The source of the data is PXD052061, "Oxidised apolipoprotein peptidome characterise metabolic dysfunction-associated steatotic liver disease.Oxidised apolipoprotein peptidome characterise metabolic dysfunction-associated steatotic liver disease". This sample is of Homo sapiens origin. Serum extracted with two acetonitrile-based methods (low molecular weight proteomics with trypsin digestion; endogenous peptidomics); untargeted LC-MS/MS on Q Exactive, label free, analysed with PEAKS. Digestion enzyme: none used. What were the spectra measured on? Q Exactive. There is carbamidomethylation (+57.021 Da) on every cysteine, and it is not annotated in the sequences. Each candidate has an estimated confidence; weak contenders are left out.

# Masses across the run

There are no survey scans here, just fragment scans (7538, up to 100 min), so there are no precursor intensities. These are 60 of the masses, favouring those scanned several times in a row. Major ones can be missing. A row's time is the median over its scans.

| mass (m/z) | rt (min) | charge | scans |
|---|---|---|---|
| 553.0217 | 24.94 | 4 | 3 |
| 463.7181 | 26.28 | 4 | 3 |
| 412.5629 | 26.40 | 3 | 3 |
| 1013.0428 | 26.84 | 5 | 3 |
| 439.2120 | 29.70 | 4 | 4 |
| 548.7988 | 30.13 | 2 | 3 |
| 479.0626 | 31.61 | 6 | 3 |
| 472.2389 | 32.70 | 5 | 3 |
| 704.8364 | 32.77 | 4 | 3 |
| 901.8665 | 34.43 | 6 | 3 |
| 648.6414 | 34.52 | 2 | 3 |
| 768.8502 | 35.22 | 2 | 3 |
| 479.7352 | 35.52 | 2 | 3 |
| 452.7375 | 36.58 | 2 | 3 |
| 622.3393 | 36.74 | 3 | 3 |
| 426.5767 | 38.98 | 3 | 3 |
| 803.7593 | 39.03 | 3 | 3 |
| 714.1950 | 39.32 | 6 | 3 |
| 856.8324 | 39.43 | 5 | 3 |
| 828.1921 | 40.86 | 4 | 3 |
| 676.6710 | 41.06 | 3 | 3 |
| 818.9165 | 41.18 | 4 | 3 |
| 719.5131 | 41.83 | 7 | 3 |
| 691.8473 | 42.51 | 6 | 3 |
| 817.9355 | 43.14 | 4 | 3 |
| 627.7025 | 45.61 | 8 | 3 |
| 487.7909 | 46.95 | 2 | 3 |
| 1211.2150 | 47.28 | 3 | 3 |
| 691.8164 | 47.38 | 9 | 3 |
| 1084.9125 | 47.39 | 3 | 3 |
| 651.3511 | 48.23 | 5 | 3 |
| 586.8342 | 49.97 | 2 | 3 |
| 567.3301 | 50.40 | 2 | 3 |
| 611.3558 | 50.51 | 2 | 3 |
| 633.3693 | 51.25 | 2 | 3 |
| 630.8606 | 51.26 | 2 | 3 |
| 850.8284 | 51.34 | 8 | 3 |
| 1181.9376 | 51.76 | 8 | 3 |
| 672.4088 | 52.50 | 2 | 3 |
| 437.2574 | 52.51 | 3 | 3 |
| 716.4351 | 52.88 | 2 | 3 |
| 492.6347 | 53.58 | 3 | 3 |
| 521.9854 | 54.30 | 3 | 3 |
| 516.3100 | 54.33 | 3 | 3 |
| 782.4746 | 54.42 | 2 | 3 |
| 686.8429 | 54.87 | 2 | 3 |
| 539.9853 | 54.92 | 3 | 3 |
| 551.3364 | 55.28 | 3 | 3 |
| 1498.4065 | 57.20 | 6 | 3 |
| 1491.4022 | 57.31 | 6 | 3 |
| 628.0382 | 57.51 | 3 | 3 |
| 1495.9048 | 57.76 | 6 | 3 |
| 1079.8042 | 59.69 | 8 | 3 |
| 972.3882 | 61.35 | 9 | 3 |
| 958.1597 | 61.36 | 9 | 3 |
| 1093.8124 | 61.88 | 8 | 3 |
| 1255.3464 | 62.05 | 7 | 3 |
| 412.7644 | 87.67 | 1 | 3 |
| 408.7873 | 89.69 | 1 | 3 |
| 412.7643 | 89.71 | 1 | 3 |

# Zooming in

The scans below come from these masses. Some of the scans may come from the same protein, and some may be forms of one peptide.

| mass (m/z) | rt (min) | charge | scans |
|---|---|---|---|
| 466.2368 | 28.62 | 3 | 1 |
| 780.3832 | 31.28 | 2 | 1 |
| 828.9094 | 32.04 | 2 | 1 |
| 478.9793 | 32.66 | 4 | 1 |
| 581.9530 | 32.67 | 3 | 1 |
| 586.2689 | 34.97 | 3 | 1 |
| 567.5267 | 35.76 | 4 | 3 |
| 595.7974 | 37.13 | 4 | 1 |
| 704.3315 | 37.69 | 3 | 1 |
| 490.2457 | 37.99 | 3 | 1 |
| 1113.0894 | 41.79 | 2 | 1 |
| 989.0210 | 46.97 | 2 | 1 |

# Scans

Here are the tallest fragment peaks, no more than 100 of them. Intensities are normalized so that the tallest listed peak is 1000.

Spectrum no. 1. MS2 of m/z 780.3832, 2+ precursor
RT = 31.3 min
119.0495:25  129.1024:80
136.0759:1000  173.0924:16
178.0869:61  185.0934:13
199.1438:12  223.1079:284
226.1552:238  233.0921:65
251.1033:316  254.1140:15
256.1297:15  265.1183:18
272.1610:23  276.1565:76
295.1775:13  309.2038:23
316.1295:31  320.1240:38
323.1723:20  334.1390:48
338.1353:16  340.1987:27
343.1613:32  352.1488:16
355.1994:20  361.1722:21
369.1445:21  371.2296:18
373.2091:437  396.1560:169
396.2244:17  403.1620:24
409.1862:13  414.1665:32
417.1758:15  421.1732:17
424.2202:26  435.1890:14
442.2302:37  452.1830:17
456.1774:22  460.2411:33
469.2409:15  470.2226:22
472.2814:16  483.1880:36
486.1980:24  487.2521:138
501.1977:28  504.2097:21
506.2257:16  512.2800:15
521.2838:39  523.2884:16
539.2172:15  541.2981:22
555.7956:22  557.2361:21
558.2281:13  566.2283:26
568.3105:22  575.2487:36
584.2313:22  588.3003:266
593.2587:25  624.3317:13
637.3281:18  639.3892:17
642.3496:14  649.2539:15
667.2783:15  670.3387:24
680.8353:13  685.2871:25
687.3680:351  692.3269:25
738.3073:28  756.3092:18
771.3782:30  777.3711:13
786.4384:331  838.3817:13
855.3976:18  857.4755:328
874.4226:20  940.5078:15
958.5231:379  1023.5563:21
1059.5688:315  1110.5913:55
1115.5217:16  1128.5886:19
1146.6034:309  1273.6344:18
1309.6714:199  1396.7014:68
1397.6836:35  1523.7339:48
Peak labels: {"y2": 276.16, "y3": 373.21, "y4": 487.25, "y5": 588.30, "y6": 687.37, "y7": 786.44, "y8": 857.48, "y9": 958.52, "y10": 1059.57, "y11": 1146.60, "y12": 1309.67, "y13": 1396.70, "b2": 251.10, "b3": 414.17, "b4": 501.20, "y3-H2O": 355.20, "y4-H2O": 469.24, "y4-NH3": 470.22, "y6-NH3": 670.34, "y9-H2O": 940.51, "y10-H2O(2+)": 521.28, "y11-H2O": 1128.59, "b2-H2O": 233.09, "b3-H2O": 396.16, "b4-H2O": 483.19, "b5-H2O": 584.23, "b6-H2O": 685.29, "b8-H2O": 855.40, "a2": 223.11, "precursor-H2O(2+)": 771.38, "int. TA": 173.09, "int. VV": 199.14, "int. PK": 226.16, "int. TAV": 272.16, "int. SYS-H2O": 320.12, "int. YST-H2O": 334.14, "int. SYS": 338.14, "int. NPK": 340.20, "int. YST": 352.15, "int. STTA": 361.17, "int. TAVV": 371.23, "immonium Y": 136.08}
Match: YSYSTTAVVTNPKE (confidence 99%)

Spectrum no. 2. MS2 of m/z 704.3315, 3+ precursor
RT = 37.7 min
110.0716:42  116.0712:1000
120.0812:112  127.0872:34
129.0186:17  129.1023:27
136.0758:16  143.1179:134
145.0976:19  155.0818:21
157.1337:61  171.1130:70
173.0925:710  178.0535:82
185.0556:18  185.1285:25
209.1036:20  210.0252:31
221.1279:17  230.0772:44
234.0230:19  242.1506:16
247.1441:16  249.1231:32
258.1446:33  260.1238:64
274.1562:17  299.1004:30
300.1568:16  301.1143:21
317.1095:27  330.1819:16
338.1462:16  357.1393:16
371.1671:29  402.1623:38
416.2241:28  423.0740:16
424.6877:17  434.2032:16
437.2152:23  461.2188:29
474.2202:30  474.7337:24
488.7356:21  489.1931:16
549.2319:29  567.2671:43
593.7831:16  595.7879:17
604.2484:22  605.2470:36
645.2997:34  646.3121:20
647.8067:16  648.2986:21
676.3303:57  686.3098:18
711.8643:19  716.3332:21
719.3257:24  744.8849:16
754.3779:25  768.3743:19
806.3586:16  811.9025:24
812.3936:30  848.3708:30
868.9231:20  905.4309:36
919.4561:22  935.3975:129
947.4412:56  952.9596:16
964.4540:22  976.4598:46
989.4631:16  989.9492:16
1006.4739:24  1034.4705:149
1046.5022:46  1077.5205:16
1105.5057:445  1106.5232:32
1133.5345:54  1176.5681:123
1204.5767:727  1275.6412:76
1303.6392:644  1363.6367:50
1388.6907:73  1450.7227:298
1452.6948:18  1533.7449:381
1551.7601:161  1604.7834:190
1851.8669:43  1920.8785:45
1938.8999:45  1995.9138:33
Peak labels: {"y1": 116.07, "y2": 173.09, "y3": 260.12, "y5": 489.19, "y10": 1006.47, "b2": 171.11, "b3": 258.14, "b7": 768.37, "b8": 905.43, "b9": 976.46, "b9(2+)": 488.74, "b10": 1105.51, "b11": 1204.58, "b12": 1303.64, "b13": 1450.72, "b14": 1551.76, "b15(2+)": 811.90, "b16(2+)": 868.92, "b17": 1851.87, "b18": 1938.90, "b19": 1995.91, "y2-H2O": 155.08, "y4-H2O": 357.14, "y10-NH3": 989.46, "b11-H2O(2+)": 593.78, "b14-H2O": 1533.74, "b15-H2O": 1604.78, "b18-H2O": 1920.88, "b19-NH3(2+)": 989.95, "a2": 143.12, "a12": 1275.64, "int. HA": 209.10, "int. FT-CO": 221.13, "int. ND": 230.08, "int. VF": 247.14, "int. FT": 249.12, "int. NDS-H2O": 299.10, "int. AEV": 300.16, "int. AND": 301.11, "int. NDS": 317.11, "int. EHA": 338.15, "int. TAND": 402.16, "int. FTAN": 434.20, "int. HAEV": 437.22, "int. PFHEHA": 719.33, "immonium H": 110.07, "immonium F": 120.08}
Match: GISPFHEHAEVVFTANDSGP (confidence 99%)

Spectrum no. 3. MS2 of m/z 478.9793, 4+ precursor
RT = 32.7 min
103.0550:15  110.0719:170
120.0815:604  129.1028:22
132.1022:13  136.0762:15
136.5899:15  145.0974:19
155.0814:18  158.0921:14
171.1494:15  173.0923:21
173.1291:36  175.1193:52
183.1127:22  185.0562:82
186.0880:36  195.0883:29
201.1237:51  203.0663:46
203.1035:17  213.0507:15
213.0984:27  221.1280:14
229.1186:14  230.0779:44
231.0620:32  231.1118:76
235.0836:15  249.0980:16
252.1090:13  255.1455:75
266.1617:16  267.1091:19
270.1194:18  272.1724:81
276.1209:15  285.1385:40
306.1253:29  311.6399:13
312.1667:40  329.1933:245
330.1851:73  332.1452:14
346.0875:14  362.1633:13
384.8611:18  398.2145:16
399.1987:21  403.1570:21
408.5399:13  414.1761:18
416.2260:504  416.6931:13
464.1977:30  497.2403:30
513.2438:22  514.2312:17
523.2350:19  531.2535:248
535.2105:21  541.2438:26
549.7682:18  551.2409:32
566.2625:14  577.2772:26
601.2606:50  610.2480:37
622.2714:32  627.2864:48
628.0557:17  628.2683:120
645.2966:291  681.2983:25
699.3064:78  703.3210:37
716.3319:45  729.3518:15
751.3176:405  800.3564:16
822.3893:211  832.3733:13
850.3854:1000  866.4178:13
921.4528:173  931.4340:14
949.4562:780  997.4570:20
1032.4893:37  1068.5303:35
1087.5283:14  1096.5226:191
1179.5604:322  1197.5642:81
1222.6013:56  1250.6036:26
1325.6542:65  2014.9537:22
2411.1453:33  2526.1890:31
Peak labels: {"y1": 175.12, "y2": 272.17, "y2(2+)": 136.59, "y3": 329.19, "y4": 416.23, "y5": 531.25, "y6": 645.30, "y7": 716.33, "b2": 285.14, "b3": 414.18, "b4": 551.24, "b4(2+)": 276.12, "b5": 622.27, "b5(2+)": 311.64, "b6": 751.32, "b7": 850.39, "b8": 949.46, "b9": 1096.52, "b10": 1197.56, "y1-NH3": 158.09, "y2-NH3": 255.15, "y3-NH3": 312.17, "y4-H2O": 398.21, "y4-NH3": 399.20, "y5-H2O": 513.24, "y5-NH3": 514.23, "y6-H2O": 627.29, "y6-NH3": 628.27, "y7-NH3": 699.31, "y8-NH3": 800.36, "b7-H2O": 832.37, "b7-H2O(2+)": 416.69, "b8-H2O": 931.43, "b10-H2O": 1179.56, "b11-H2O": 1250.60, "a7": 822.39, "a9": 1068.53, "int. TA-CO": 145.10, "int. GP": 155.08, "int. TA": 173.09, "int. DS-H2O": 185.06, "int. AN": 186.09, "int. EV-CO": 201.12, "int. DS": 203.07, "int. EV": 229.12, "int. ND": 230.08, "int. HE-H2O": 249.10, "int. HE": 267.11, "immonium H": 110.07, "immonium F": 120.08}
Match: FHEHAEVVFTANDSGPR (confidence 99%)

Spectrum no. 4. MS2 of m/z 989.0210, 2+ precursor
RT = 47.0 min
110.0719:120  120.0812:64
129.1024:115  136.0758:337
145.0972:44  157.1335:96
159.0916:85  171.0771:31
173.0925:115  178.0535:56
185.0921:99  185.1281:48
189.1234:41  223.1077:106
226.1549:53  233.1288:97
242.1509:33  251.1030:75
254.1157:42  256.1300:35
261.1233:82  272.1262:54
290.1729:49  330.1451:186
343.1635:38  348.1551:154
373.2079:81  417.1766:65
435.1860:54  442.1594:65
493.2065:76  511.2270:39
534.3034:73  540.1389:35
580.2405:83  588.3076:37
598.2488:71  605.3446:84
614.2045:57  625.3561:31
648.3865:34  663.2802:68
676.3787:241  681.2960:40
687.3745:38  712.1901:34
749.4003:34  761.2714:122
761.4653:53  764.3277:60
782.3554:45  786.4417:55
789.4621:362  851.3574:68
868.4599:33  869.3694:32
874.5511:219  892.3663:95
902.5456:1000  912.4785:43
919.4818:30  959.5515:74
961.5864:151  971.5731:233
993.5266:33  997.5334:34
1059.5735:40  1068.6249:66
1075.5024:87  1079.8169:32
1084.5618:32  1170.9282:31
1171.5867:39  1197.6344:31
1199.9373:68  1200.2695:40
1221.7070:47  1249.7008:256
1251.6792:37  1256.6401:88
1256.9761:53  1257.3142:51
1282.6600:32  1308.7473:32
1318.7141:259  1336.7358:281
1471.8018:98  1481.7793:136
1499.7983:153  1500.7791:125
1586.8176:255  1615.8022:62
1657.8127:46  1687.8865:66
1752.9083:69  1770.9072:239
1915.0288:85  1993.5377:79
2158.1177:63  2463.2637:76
Peak labels: {"y2": 189.12, "y3": 290.17, "y10": 1075.50, "b4": 534.30, "b5": 605.34, "b6": 676.38, "b7": 789.46, "b8": 902.55, "b11": 1249.70, "b11(2+)": 625.36, "b12": 1336.74, "b13": 1499.80, "b14": 1586.82, "b15": 1687.89, "y4-H2O": 373.21, "b5-NH3": 588.31, "b9-H2O": 971.57, "b10-H2O": 1068.62, "b12-H2O": 1318.71, "b13-H2O": 1481.78, "b16-H2O": 1770.91, "a6": 648.39, "a8": 874.55, "a11": 1221.71, "a12": 1308.75, "a13": 1471.80, "int. TA-CO": 145.10, "int. IA-CO": 157.13, "int. TA": 173.09, "int. SP": 185.09, "int. IA": 185.13, "int. YS-CO": 223.11, "int. PY-CO": 233.13, "int. YS": 251.10, "int. PY": 261.12, "int. SPY-H2O": 330.15, "int. SPY": 348.16, "immonium Y": 136.08}
Match: RYTIAALLSPYSYSTTAV (confidence 99%)

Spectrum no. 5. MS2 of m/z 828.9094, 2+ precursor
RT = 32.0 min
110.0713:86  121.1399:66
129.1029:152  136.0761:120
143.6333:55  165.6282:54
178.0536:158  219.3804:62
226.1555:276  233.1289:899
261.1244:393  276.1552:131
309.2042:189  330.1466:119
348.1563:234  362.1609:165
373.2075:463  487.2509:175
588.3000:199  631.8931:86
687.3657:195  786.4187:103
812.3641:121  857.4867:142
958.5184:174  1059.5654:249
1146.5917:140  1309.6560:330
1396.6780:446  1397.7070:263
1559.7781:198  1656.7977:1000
Compared with scan 1, the neutral mass is about 97.05 Da heavier. Recurring here: scan 1's y5, y6, y8, y9, y10, y11, y12 and y13. Shifted by that mass: scan 1's b2 to 348.16 (b3 here).
Peak labels: {"y2": 276.16, "y3": 373.21, "y4": 487.25, "y5": 588.30, "y6": 687.37, "y8": 857.49, "y9": 958.52, "y10": 1059.57, "y11": 1146.59, "y12": 1309.66, "y13": 1396.68, "y14": 1559.78, "b2": 261.12, "b3": 348.16, "b3-H2O": 330.15, "a2": 233.13, "int. PK": 226.16, "immonium Y": 136.08}
Match: PYSYSTTAVVTNPKE (confidence 99%)

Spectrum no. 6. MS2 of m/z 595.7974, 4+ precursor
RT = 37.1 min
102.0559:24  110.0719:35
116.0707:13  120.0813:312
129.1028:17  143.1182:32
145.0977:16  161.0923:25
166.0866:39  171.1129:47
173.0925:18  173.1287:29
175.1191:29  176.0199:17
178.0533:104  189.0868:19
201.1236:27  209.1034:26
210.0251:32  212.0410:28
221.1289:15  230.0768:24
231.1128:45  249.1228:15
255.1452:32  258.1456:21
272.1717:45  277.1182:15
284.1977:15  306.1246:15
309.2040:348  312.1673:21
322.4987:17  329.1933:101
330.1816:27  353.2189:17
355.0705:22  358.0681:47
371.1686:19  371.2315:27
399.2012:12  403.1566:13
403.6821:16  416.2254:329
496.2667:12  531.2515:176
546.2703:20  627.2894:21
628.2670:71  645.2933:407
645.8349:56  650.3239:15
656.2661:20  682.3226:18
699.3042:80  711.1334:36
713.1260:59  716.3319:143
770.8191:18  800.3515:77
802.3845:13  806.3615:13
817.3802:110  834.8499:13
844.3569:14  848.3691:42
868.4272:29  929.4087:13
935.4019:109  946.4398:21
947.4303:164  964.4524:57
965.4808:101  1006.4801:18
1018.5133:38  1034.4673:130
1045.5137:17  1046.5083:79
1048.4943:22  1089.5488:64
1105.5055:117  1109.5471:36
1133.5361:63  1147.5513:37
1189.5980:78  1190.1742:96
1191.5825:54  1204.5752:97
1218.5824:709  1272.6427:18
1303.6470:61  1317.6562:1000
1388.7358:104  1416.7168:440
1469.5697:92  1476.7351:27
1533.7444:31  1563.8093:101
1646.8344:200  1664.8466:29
Compared with scan 3, this peptide measures about 467.27 Da heavier. Shared peaks include scan 3's y1, y2, y3, y4, y5, y6 and y7. Shifted by that mass: scan 3's b4 to 1018.51 (b9 here), b5 to 1089.55 (b10 here), b6 to 1218.58 (b11 here), b7 to 1317.66 (b12 here), b8 to 1416.72 (b13 here).
Peak labels: {"y1": 175.12, "y2": 272.17, "y3": 329.19, "y4": 416.23, "y5": 531.25, "y6": 645.29, "y7": 716.33, "y8": 817.38, "y9": 964.45, "b2": 171.11, "b3": 284.20, "b4": 371.23, "b9": 1018.51, "b10": 1089.55, "b11": 1218.58, "b12": 1317.66, "b13": 1416.72, "b14": 1563.81, "b15": 1664.85, "y2-NH3": 255.15, "y3-NH3": 312.17, "y4-NH3": 399.20, "y6-H2O": 627.29, "y6-NH3": 628.27, "y7-NH3": 699.30, "y8-NH3": 800.35, "y9-H2O": 946.44, "y9-NH3": 947.43, "y10-H2O": 1045.51, "b4-H2O": 353.22, "b12-H2O(2+)": 650.32, "b15-H2O": 1646.83, "a2": 143.12, "a13": 1388.74, "int. TA-CO": 145.10, "int. TA": 173.09, "int. IS-CO": 173.13, "int. IS": 201.12, "int. HA": 209.10, "int. FT-CO": 221.13, "int. ND": 230.08, "int. FT-H2O": 231.11, "int. FT": 249.12, "int. GIS": 258.15, "immonium E": 102.06, "immonium H": 110.07, "immonium F": 120.08}
Match: LGISPFHEHAEVVFTANDSGPR (confidence 99%)

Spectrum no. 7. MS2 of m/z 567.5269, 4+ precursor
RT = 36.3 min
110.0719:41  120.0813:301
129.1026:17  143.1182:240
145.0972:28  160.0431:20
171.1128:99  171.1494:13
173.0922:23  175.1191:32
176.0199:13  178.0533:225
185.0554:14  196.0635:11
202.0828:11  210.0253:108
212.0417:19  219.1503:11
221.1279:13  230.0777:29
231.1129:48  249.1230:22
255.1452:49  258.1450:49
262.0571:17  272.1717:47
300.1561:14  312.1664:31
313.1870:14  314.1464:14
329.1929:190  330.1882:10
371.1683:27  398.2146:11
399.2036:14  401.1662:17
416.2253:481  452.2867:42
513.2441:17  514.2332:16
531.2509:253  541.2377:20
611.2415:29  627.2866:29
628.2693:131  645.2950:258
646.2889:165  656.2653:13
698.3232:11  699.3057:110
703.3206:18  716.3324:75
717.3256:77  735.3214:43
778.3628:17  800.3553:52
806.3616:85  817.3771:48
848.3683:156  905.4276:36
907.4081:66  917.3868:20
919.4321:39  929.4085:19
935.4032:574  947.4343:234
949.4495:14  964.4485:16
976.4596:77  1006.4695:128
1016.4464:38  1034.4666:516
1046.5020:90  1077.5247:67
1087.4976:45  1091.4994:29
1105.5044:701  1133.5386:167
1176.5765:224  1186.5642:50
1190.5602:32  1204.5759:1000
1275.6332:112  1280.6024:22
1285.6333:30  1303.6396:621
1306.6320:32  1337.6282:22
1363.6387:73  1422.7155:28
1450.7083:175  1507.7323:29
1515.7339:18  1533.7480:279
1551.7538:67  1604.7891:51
Compared with scan 6, the neutral mass is about 113.08 Da lighter. Shared peaks include that scan's y2, y3, y4, y5, y6, y7, y8 and y9. Moved by the same mass: that scan's b3 to 171.11 (b2 here), b4 to 258.15 (b3 here), b9 to 905.43 (b8 here), b10 to 976.46 (b9 here), b11 to 1105.50 (b10 here).
Peak labels: {"y1": 175.12, "y2": 272.17, "y3": 329.19, "y4": 416.23, "y5": 531.25, "y6": 645.30, "y7": 716.33, "y8": 817.38, "y9": 964.45, "b2": 171.11, "b3": 258.15, "b8": 905.43, "b9": 976.46, "b10": 1105.50, "b11": 1204.58, "b12": 1303.64, "b13": 1450.71, "b14": 1551.75, "b20(3+)": 698.32, "y2-NH3": 255.15, "y3-NH3": 312.17, "y4-H2O": 398.21, "y5-H2O": 513.24, "y6-H2O": 627.29, "y6-NH3": 628.27, "y6-H2O(2+)": 314.15, "y7-NH3": 699.31, "y8-NH3": 800.36, "b10-H2O": 1087.50, "b11-H2O": 1186.56, "b12-H2O": 1285.63, "b14-H2O": 1533.75, "b15-H2O": 1604.79, "a2": 143.12, "a11": 1176.58, "a13": 1422.72, "int. TA-CO": 145.10, "int. TA": 173.09, "int. ND-CO": 202.08, "int. FT-CO": 221.13, "int. ND": 230.08, "int. FT-H2O": 231.11, "int. FT": 249.12, "int. AEV": 300.16, "immonium H": 110.07, "immonium F": 120.08}
Match: GISPFHEHAEVVFTANDSGPR (confidence 99%)

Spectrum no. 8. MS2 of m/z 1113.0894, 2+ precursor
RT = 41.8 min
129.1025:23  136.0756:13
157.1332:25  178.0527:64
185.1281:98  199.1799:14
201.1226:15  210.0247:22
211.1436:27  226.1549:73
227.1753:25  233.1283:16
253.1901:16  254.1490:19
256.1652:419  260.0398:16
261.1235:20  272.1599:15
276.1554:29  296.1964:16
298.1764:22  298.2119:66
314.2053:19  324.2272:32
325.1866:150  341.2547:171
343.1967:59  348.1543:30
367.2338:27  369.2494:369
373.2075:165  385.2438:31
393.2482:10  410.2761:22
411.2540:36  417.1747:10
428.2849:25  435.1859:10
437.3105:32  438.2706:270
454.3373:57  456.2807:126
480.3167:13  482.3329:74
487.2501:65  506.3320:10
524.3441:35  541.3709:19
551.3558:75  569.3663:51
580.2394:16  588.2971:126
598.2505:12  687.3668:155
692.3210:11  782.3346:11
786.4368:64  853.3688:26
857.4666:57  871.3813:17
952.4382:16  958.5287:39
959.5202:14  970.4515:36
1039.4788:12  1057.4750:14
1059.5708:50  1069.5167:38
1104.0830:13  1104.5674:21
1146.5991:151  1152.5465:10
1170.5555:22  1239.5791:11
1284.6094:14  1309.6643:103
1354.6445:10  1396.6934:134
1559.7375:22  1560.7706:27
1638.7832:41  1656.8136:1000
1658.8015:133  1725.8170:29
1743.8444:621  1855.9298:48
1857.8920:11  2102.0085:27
Against scan 5, this peptide measures about 568.36 Da heavier. The peaks in common include that scan's y5, y6, y8, y9, y10, y11, y12 and y13.
Peak labels: {"y2": 276.16, "y3": 373.21, "y4": 487.25, "y5": 588.30, "y6": 687.37, "y7": 786.44, "y8": 857.47, "y9": 958.53, "y10": 1059.57, "y11": 1146.60, "y12": 1309.66, "y13": 1396.69, "y15": 1656.81, "y16": 1743.84, "b2": 185.13, "b3": 256.17, "b4": 369.25, "b5": 482.33, "b6": 569.37, "y16-H2O": 1725.82, "b6-H2O": 551.36, "a2": 157.13, "a4": 341.25, "a5": 454.34, "a6": 541.37, "precursor-H2O(2+)": 1104.08, "precursor-NH3(2+)": 1104.57, "int. LL-CO": 199.18, "int. LS": 201.12, "int. PK": 226.15, "int. LL": 227.18, "int. PY-CO": 233.13, "int. TAV-H2O": 254.15, "int. PY": 261.12, "int. TAV": 272.16, "int. LLS-H2O": 296.20, "int. LSP": 298.18, "int. ALL": 298.21, "int. LLS": 314.21, "int. SPY": 348.15, "int. ALLS": 385.24, "int. SPYS": 435.19, "int. PYSYS": 598.25, "immonium Y": 136.08}
Match: IAALLSPYSYSTTAVVTNPKE (confidence 99%)

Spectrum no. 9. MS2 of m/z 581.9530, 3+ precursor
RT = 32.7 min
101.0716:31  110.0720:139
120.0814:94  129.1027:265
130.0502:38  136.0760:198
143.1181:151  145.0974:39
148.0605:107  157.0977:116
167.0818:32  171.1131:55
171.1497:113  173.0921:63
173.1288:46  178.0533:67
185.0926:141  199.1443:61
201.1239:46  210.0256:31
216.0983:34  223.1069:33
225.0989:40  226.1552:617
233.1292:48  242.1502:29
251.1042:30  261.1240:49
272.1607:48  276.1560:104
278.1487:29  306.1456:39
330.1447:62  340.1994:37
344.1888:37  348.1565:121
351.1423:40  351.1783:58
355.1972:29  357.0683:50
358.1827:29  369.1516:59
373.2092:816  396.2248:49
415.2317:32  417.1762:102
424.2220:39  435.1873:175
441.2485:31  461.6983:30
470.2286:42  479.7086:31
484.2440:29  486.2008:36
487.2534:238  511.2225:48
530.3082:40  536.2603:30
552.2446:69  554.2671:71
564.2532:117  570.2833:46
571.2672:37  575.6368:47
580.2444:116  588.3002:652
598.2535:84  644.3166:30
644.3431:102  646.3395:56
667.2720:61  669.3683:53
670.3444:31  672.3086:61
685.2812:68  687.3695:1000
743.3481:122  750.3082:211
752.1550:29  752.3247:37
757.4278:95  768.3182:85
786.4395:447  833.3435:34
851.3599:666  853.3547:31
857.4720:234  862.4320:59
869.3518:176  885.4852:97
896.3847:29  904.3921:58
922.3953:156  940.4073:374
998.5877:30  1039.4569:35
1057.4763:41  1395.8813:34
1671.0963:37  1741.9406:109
Compared with scan 5, the neutral mass is about 87.03 Da heavier. Recurring here: scan 5's y2, y3, y4, y5, y6 and y8. Shifted by that mass: scan 5's b2 to 348.16 (b3 here), b3 to 435.19 (b4 here).
Peak labels: {"y1": 148.06, "y2": 276.16, "y3": 373.21, "y4": 487.25, "y5": 588.30, "y6": 687.37, "y6(2+)": 344.19, "y7": 786.44, "y8": 857.47, "b2": 185.09, "b3": 348.16, "b4": 435.19, "b5": 598.25, "b6": 685.28, "b10": 1057.48, "y1-H2O": 130.05, "y3-H2O": 355.20, "y4-NH3": 470.23, "y5-H2O": 570.28, "y5-NH3": 571.27, "y6-NH3": 670.34, "y12-H2O(2+)": 646.34, "b2-H2O": 167.08, "b3-H2O": 330.14, "b4-H2O": 417.18, "b5-H2O": 580.24, "b6-H2O": 667.27, "b7-H2O": 768.32, "b9-H2O": 940.41, "a2": 157.10, "int. AV-CO": 143.12, "int. TA-CO": 145.10, "int. AV": 171.11, "int. VV-CO": 171.15, "int. TA": 173.09, "int. VT-CO": 173.13, "int. VV": 199.14, "int. VT": 201.12, "int. TN": 216.10, "int. YS-CO": 223.11, "int. PK": 226.16, "int. PY-CO": 233.13, "int. YS": 251.10, "int. PY": 261.12, "int. TAV": 272.16, "int. NPK": 340.20, "int. TNPK": 441.25, "int. PYSY": 511.22, "immonium Y": 136.08}
Match: SPYSYSTTAVVTNPKE (confidence 99%)

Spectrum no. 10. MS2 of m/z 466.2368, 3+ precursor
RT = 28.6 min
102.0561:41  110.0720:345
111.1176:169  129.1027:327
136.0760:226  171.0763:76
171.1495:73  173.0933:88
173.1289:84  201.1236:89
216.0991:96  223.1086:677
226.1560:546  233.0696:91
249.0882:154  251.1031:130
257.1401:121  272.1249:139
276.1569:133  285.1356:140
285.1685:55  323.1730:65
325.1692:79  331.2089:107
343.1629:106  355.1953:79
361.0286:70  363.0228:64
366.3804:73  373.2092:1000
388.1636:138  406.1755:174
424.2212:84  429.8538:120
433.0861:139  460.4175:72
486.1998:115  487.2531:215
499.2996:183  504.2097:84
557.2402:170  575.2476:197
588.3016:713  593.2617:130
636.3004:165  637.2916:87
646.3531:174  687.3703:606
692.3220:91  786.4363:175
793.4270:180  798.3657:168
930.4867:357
Against scan 1, the neutral mass is about 163.06 Da lighter. The peaks in common include that scan's y2, y3, y4, y5, y6 and y7. Shifted by that mass: that scan's b3 to 251.10 (b2 here).
Peak labels: {"y2": 276.16, "y3": 373.21, "y4": 487.25, "y5": 588.30, "y6": 687.37, "y7": 786.44, "b2": 251.10, "y3-H2O": 355.20, "b6-H2O": 593.26, "b7-H2O": 692.32, "a2": 223.11, "int. TA": 173.09, "int. VT-CO": 173.13, "int. VT": 201.12, "int. TN": 216.10, "int. PK": 226.16, "immonium E": 102.06, "immonium Y": 136.08}
Match: SYSTTAVVTNPKE (confidence 99%)

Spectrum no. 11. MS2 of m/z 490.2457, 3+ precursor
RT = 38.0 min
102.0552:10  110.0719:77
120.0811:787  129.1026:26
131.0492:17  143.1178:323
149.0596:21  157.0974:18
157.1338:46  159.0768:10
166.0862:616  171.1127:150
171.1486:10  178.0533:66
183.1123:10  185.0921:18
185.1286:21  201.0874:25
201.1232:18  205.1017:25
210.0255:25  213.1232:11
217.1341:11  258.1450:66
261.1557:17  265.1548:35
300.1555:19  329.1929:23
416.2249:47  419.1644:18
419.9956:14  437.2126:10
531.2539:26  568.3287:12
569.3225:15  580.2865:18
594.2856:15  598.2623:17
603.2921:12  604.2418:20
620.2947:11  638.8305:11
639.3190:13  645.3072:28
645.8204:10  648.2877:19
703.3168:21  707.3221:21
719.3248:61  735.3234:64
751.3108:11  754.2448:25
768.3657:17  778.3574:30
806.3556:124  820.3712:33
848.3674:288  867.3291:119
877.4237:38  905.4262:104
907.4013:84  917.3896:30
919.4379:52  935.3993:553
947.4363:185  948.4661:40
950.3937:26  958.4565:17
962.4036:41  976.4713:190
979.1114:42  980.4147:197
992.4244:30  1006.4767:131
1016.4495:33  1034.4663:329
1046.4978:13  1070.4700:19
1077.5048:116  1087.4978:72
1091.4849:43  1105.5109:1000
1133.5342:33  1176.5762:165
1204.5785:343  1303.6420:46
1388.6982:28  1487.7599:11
Compared with scan 2, this peptide measures about 642.26 Da lighter. The peaks in common include scan 2's b2, b3, b7, b8, b9, b10, b11 and b12.
Peak labels: {"y1": 166.09, "y2": 265.15, "b2": 171.11, "b3": 258.15, "b6": 639.32, "b7": 768.37, "b8": 905.43, "b9": 976.47, "b10": 1105.51, "b11": 1204.58, "b12": 1303.64, "b9-H2O": 958.46, "b10-H2O": 1087.50, "a2": 143.12, "a9": 948.47, "a10": 1077.50, "a11": 1176.58, "int. SP-CO": 157.10, "int. IS-H2O": 183.11, "int. SP": 185.09, "int. AE": 201.09, "int. IS": 201.12, "int. AEV": 300.16, "int. HAEV": 437.21, "int. PFHEH": 648.29, "int. PFHEHA": 719.32, "immonium E": 102.06, "immonium H": 110.07, "immonium F": 120.08}
Match: GISPFHEHAEVVF (confidence 99%)

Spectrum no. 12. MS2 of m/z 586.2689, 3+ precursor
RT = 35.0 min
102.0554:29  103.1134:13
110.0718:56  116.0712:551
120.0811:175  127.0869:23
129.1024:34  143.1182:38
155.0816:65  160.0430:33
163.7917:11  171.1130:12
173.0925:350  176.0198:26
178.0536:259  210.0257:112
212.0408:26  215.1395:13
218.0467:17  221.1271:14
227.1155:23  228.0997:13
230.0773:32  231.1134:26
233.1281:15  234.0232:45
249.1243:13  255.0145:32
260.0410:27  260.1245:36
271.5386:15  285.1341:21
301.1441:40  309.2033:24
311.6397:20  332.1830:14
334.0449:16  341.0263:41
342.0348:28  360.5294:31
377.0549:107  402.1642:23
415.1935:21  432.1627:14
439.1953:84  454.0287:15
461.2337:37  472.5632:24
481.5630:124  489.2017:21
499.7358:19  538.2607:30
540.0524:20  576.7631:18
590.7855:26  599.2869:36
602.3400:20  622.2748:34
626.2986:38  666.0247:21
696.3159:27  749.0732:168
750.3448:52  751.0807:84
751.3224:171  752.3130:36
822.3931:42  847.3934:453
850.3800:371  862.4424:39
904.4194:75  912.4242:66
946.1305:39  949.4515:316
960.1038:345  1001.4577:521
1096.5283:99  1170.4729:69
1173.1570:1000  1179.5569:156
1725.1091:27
Compared with scan 3, this peptide measures about 156.10 Da lighter. Shared peaks include scan 3's b2, b5, b5(2+), b6, b7, b8 and b9. Shifted by that mass: that scan's y2 to 116.07 (y1 here), y3 to 173.09 (y2 here), y4 to 260.12 (y3 here), y6 to 489.20 (y5 here).
Peak labels: {"y1": 116.07, "y2": 173.09, "y3": 260.12, "y5": 489.20, "b2": 285.13, "b5": 622.27, "b5(2+)": 311.64, "b6": 751.32, "b7": 850.38, "b8": 949.45, "b9": 1096.53, "b10(2+)": 599.29, "y2-H2O": 155.08, "b10-H2O": 1179.56, "a7": 822.39, "int. TAND": 402.16, "immonium E": 102.06, "immonium H": 110.07, "immonium F": 120.08}
Match: FHEHAEVVFTANDSGP (confidence 99%)

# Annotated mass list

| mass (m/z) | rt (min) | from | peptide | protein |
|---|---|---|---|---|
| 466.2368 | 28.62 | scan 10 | SYSTTAVVTNPKE | TTR |
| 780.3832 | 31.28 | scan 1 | YSYSTTAVVTNPKE | TTR |
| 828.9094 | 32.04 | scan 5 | PYSYSTTAVVTNPKE | TTR |
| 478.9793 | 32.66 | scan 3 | FHEHAEVVFTANDSGPR | TTR |
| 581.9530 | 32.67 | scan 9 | SPYSYSTTAVVTNPKE | TTR |
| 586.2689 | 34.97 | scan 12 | FHEHAEVVFTANDSGP | TTR |
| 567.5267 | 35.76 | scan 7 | GISPFHEHAEVVFTANDSGPR | TTR |
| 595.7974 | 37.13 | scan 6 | LGISPFHEHAEVVFTANDSGPR | TTR |
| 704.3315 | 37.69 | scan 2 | GISPFHEHAEVVFTANDSGP | TTR |
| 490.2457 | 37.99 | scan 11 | GISPFHEHAEVVF | TTR |
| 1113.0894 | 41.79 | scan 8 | IAALLSPYSYSTTAVVTNPKE | TTR |
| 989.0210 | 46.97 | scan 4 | RYTIAALLSPYSYSTTAV | TTR |

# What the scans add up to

- Scans 1, 2, 3, 4, 5, 6, 7, 8, 9, 10, 11 and 12: 12 peptides of Transthyretin (TTR, P02766). These scans cover residues 102-147 of its 147 residues.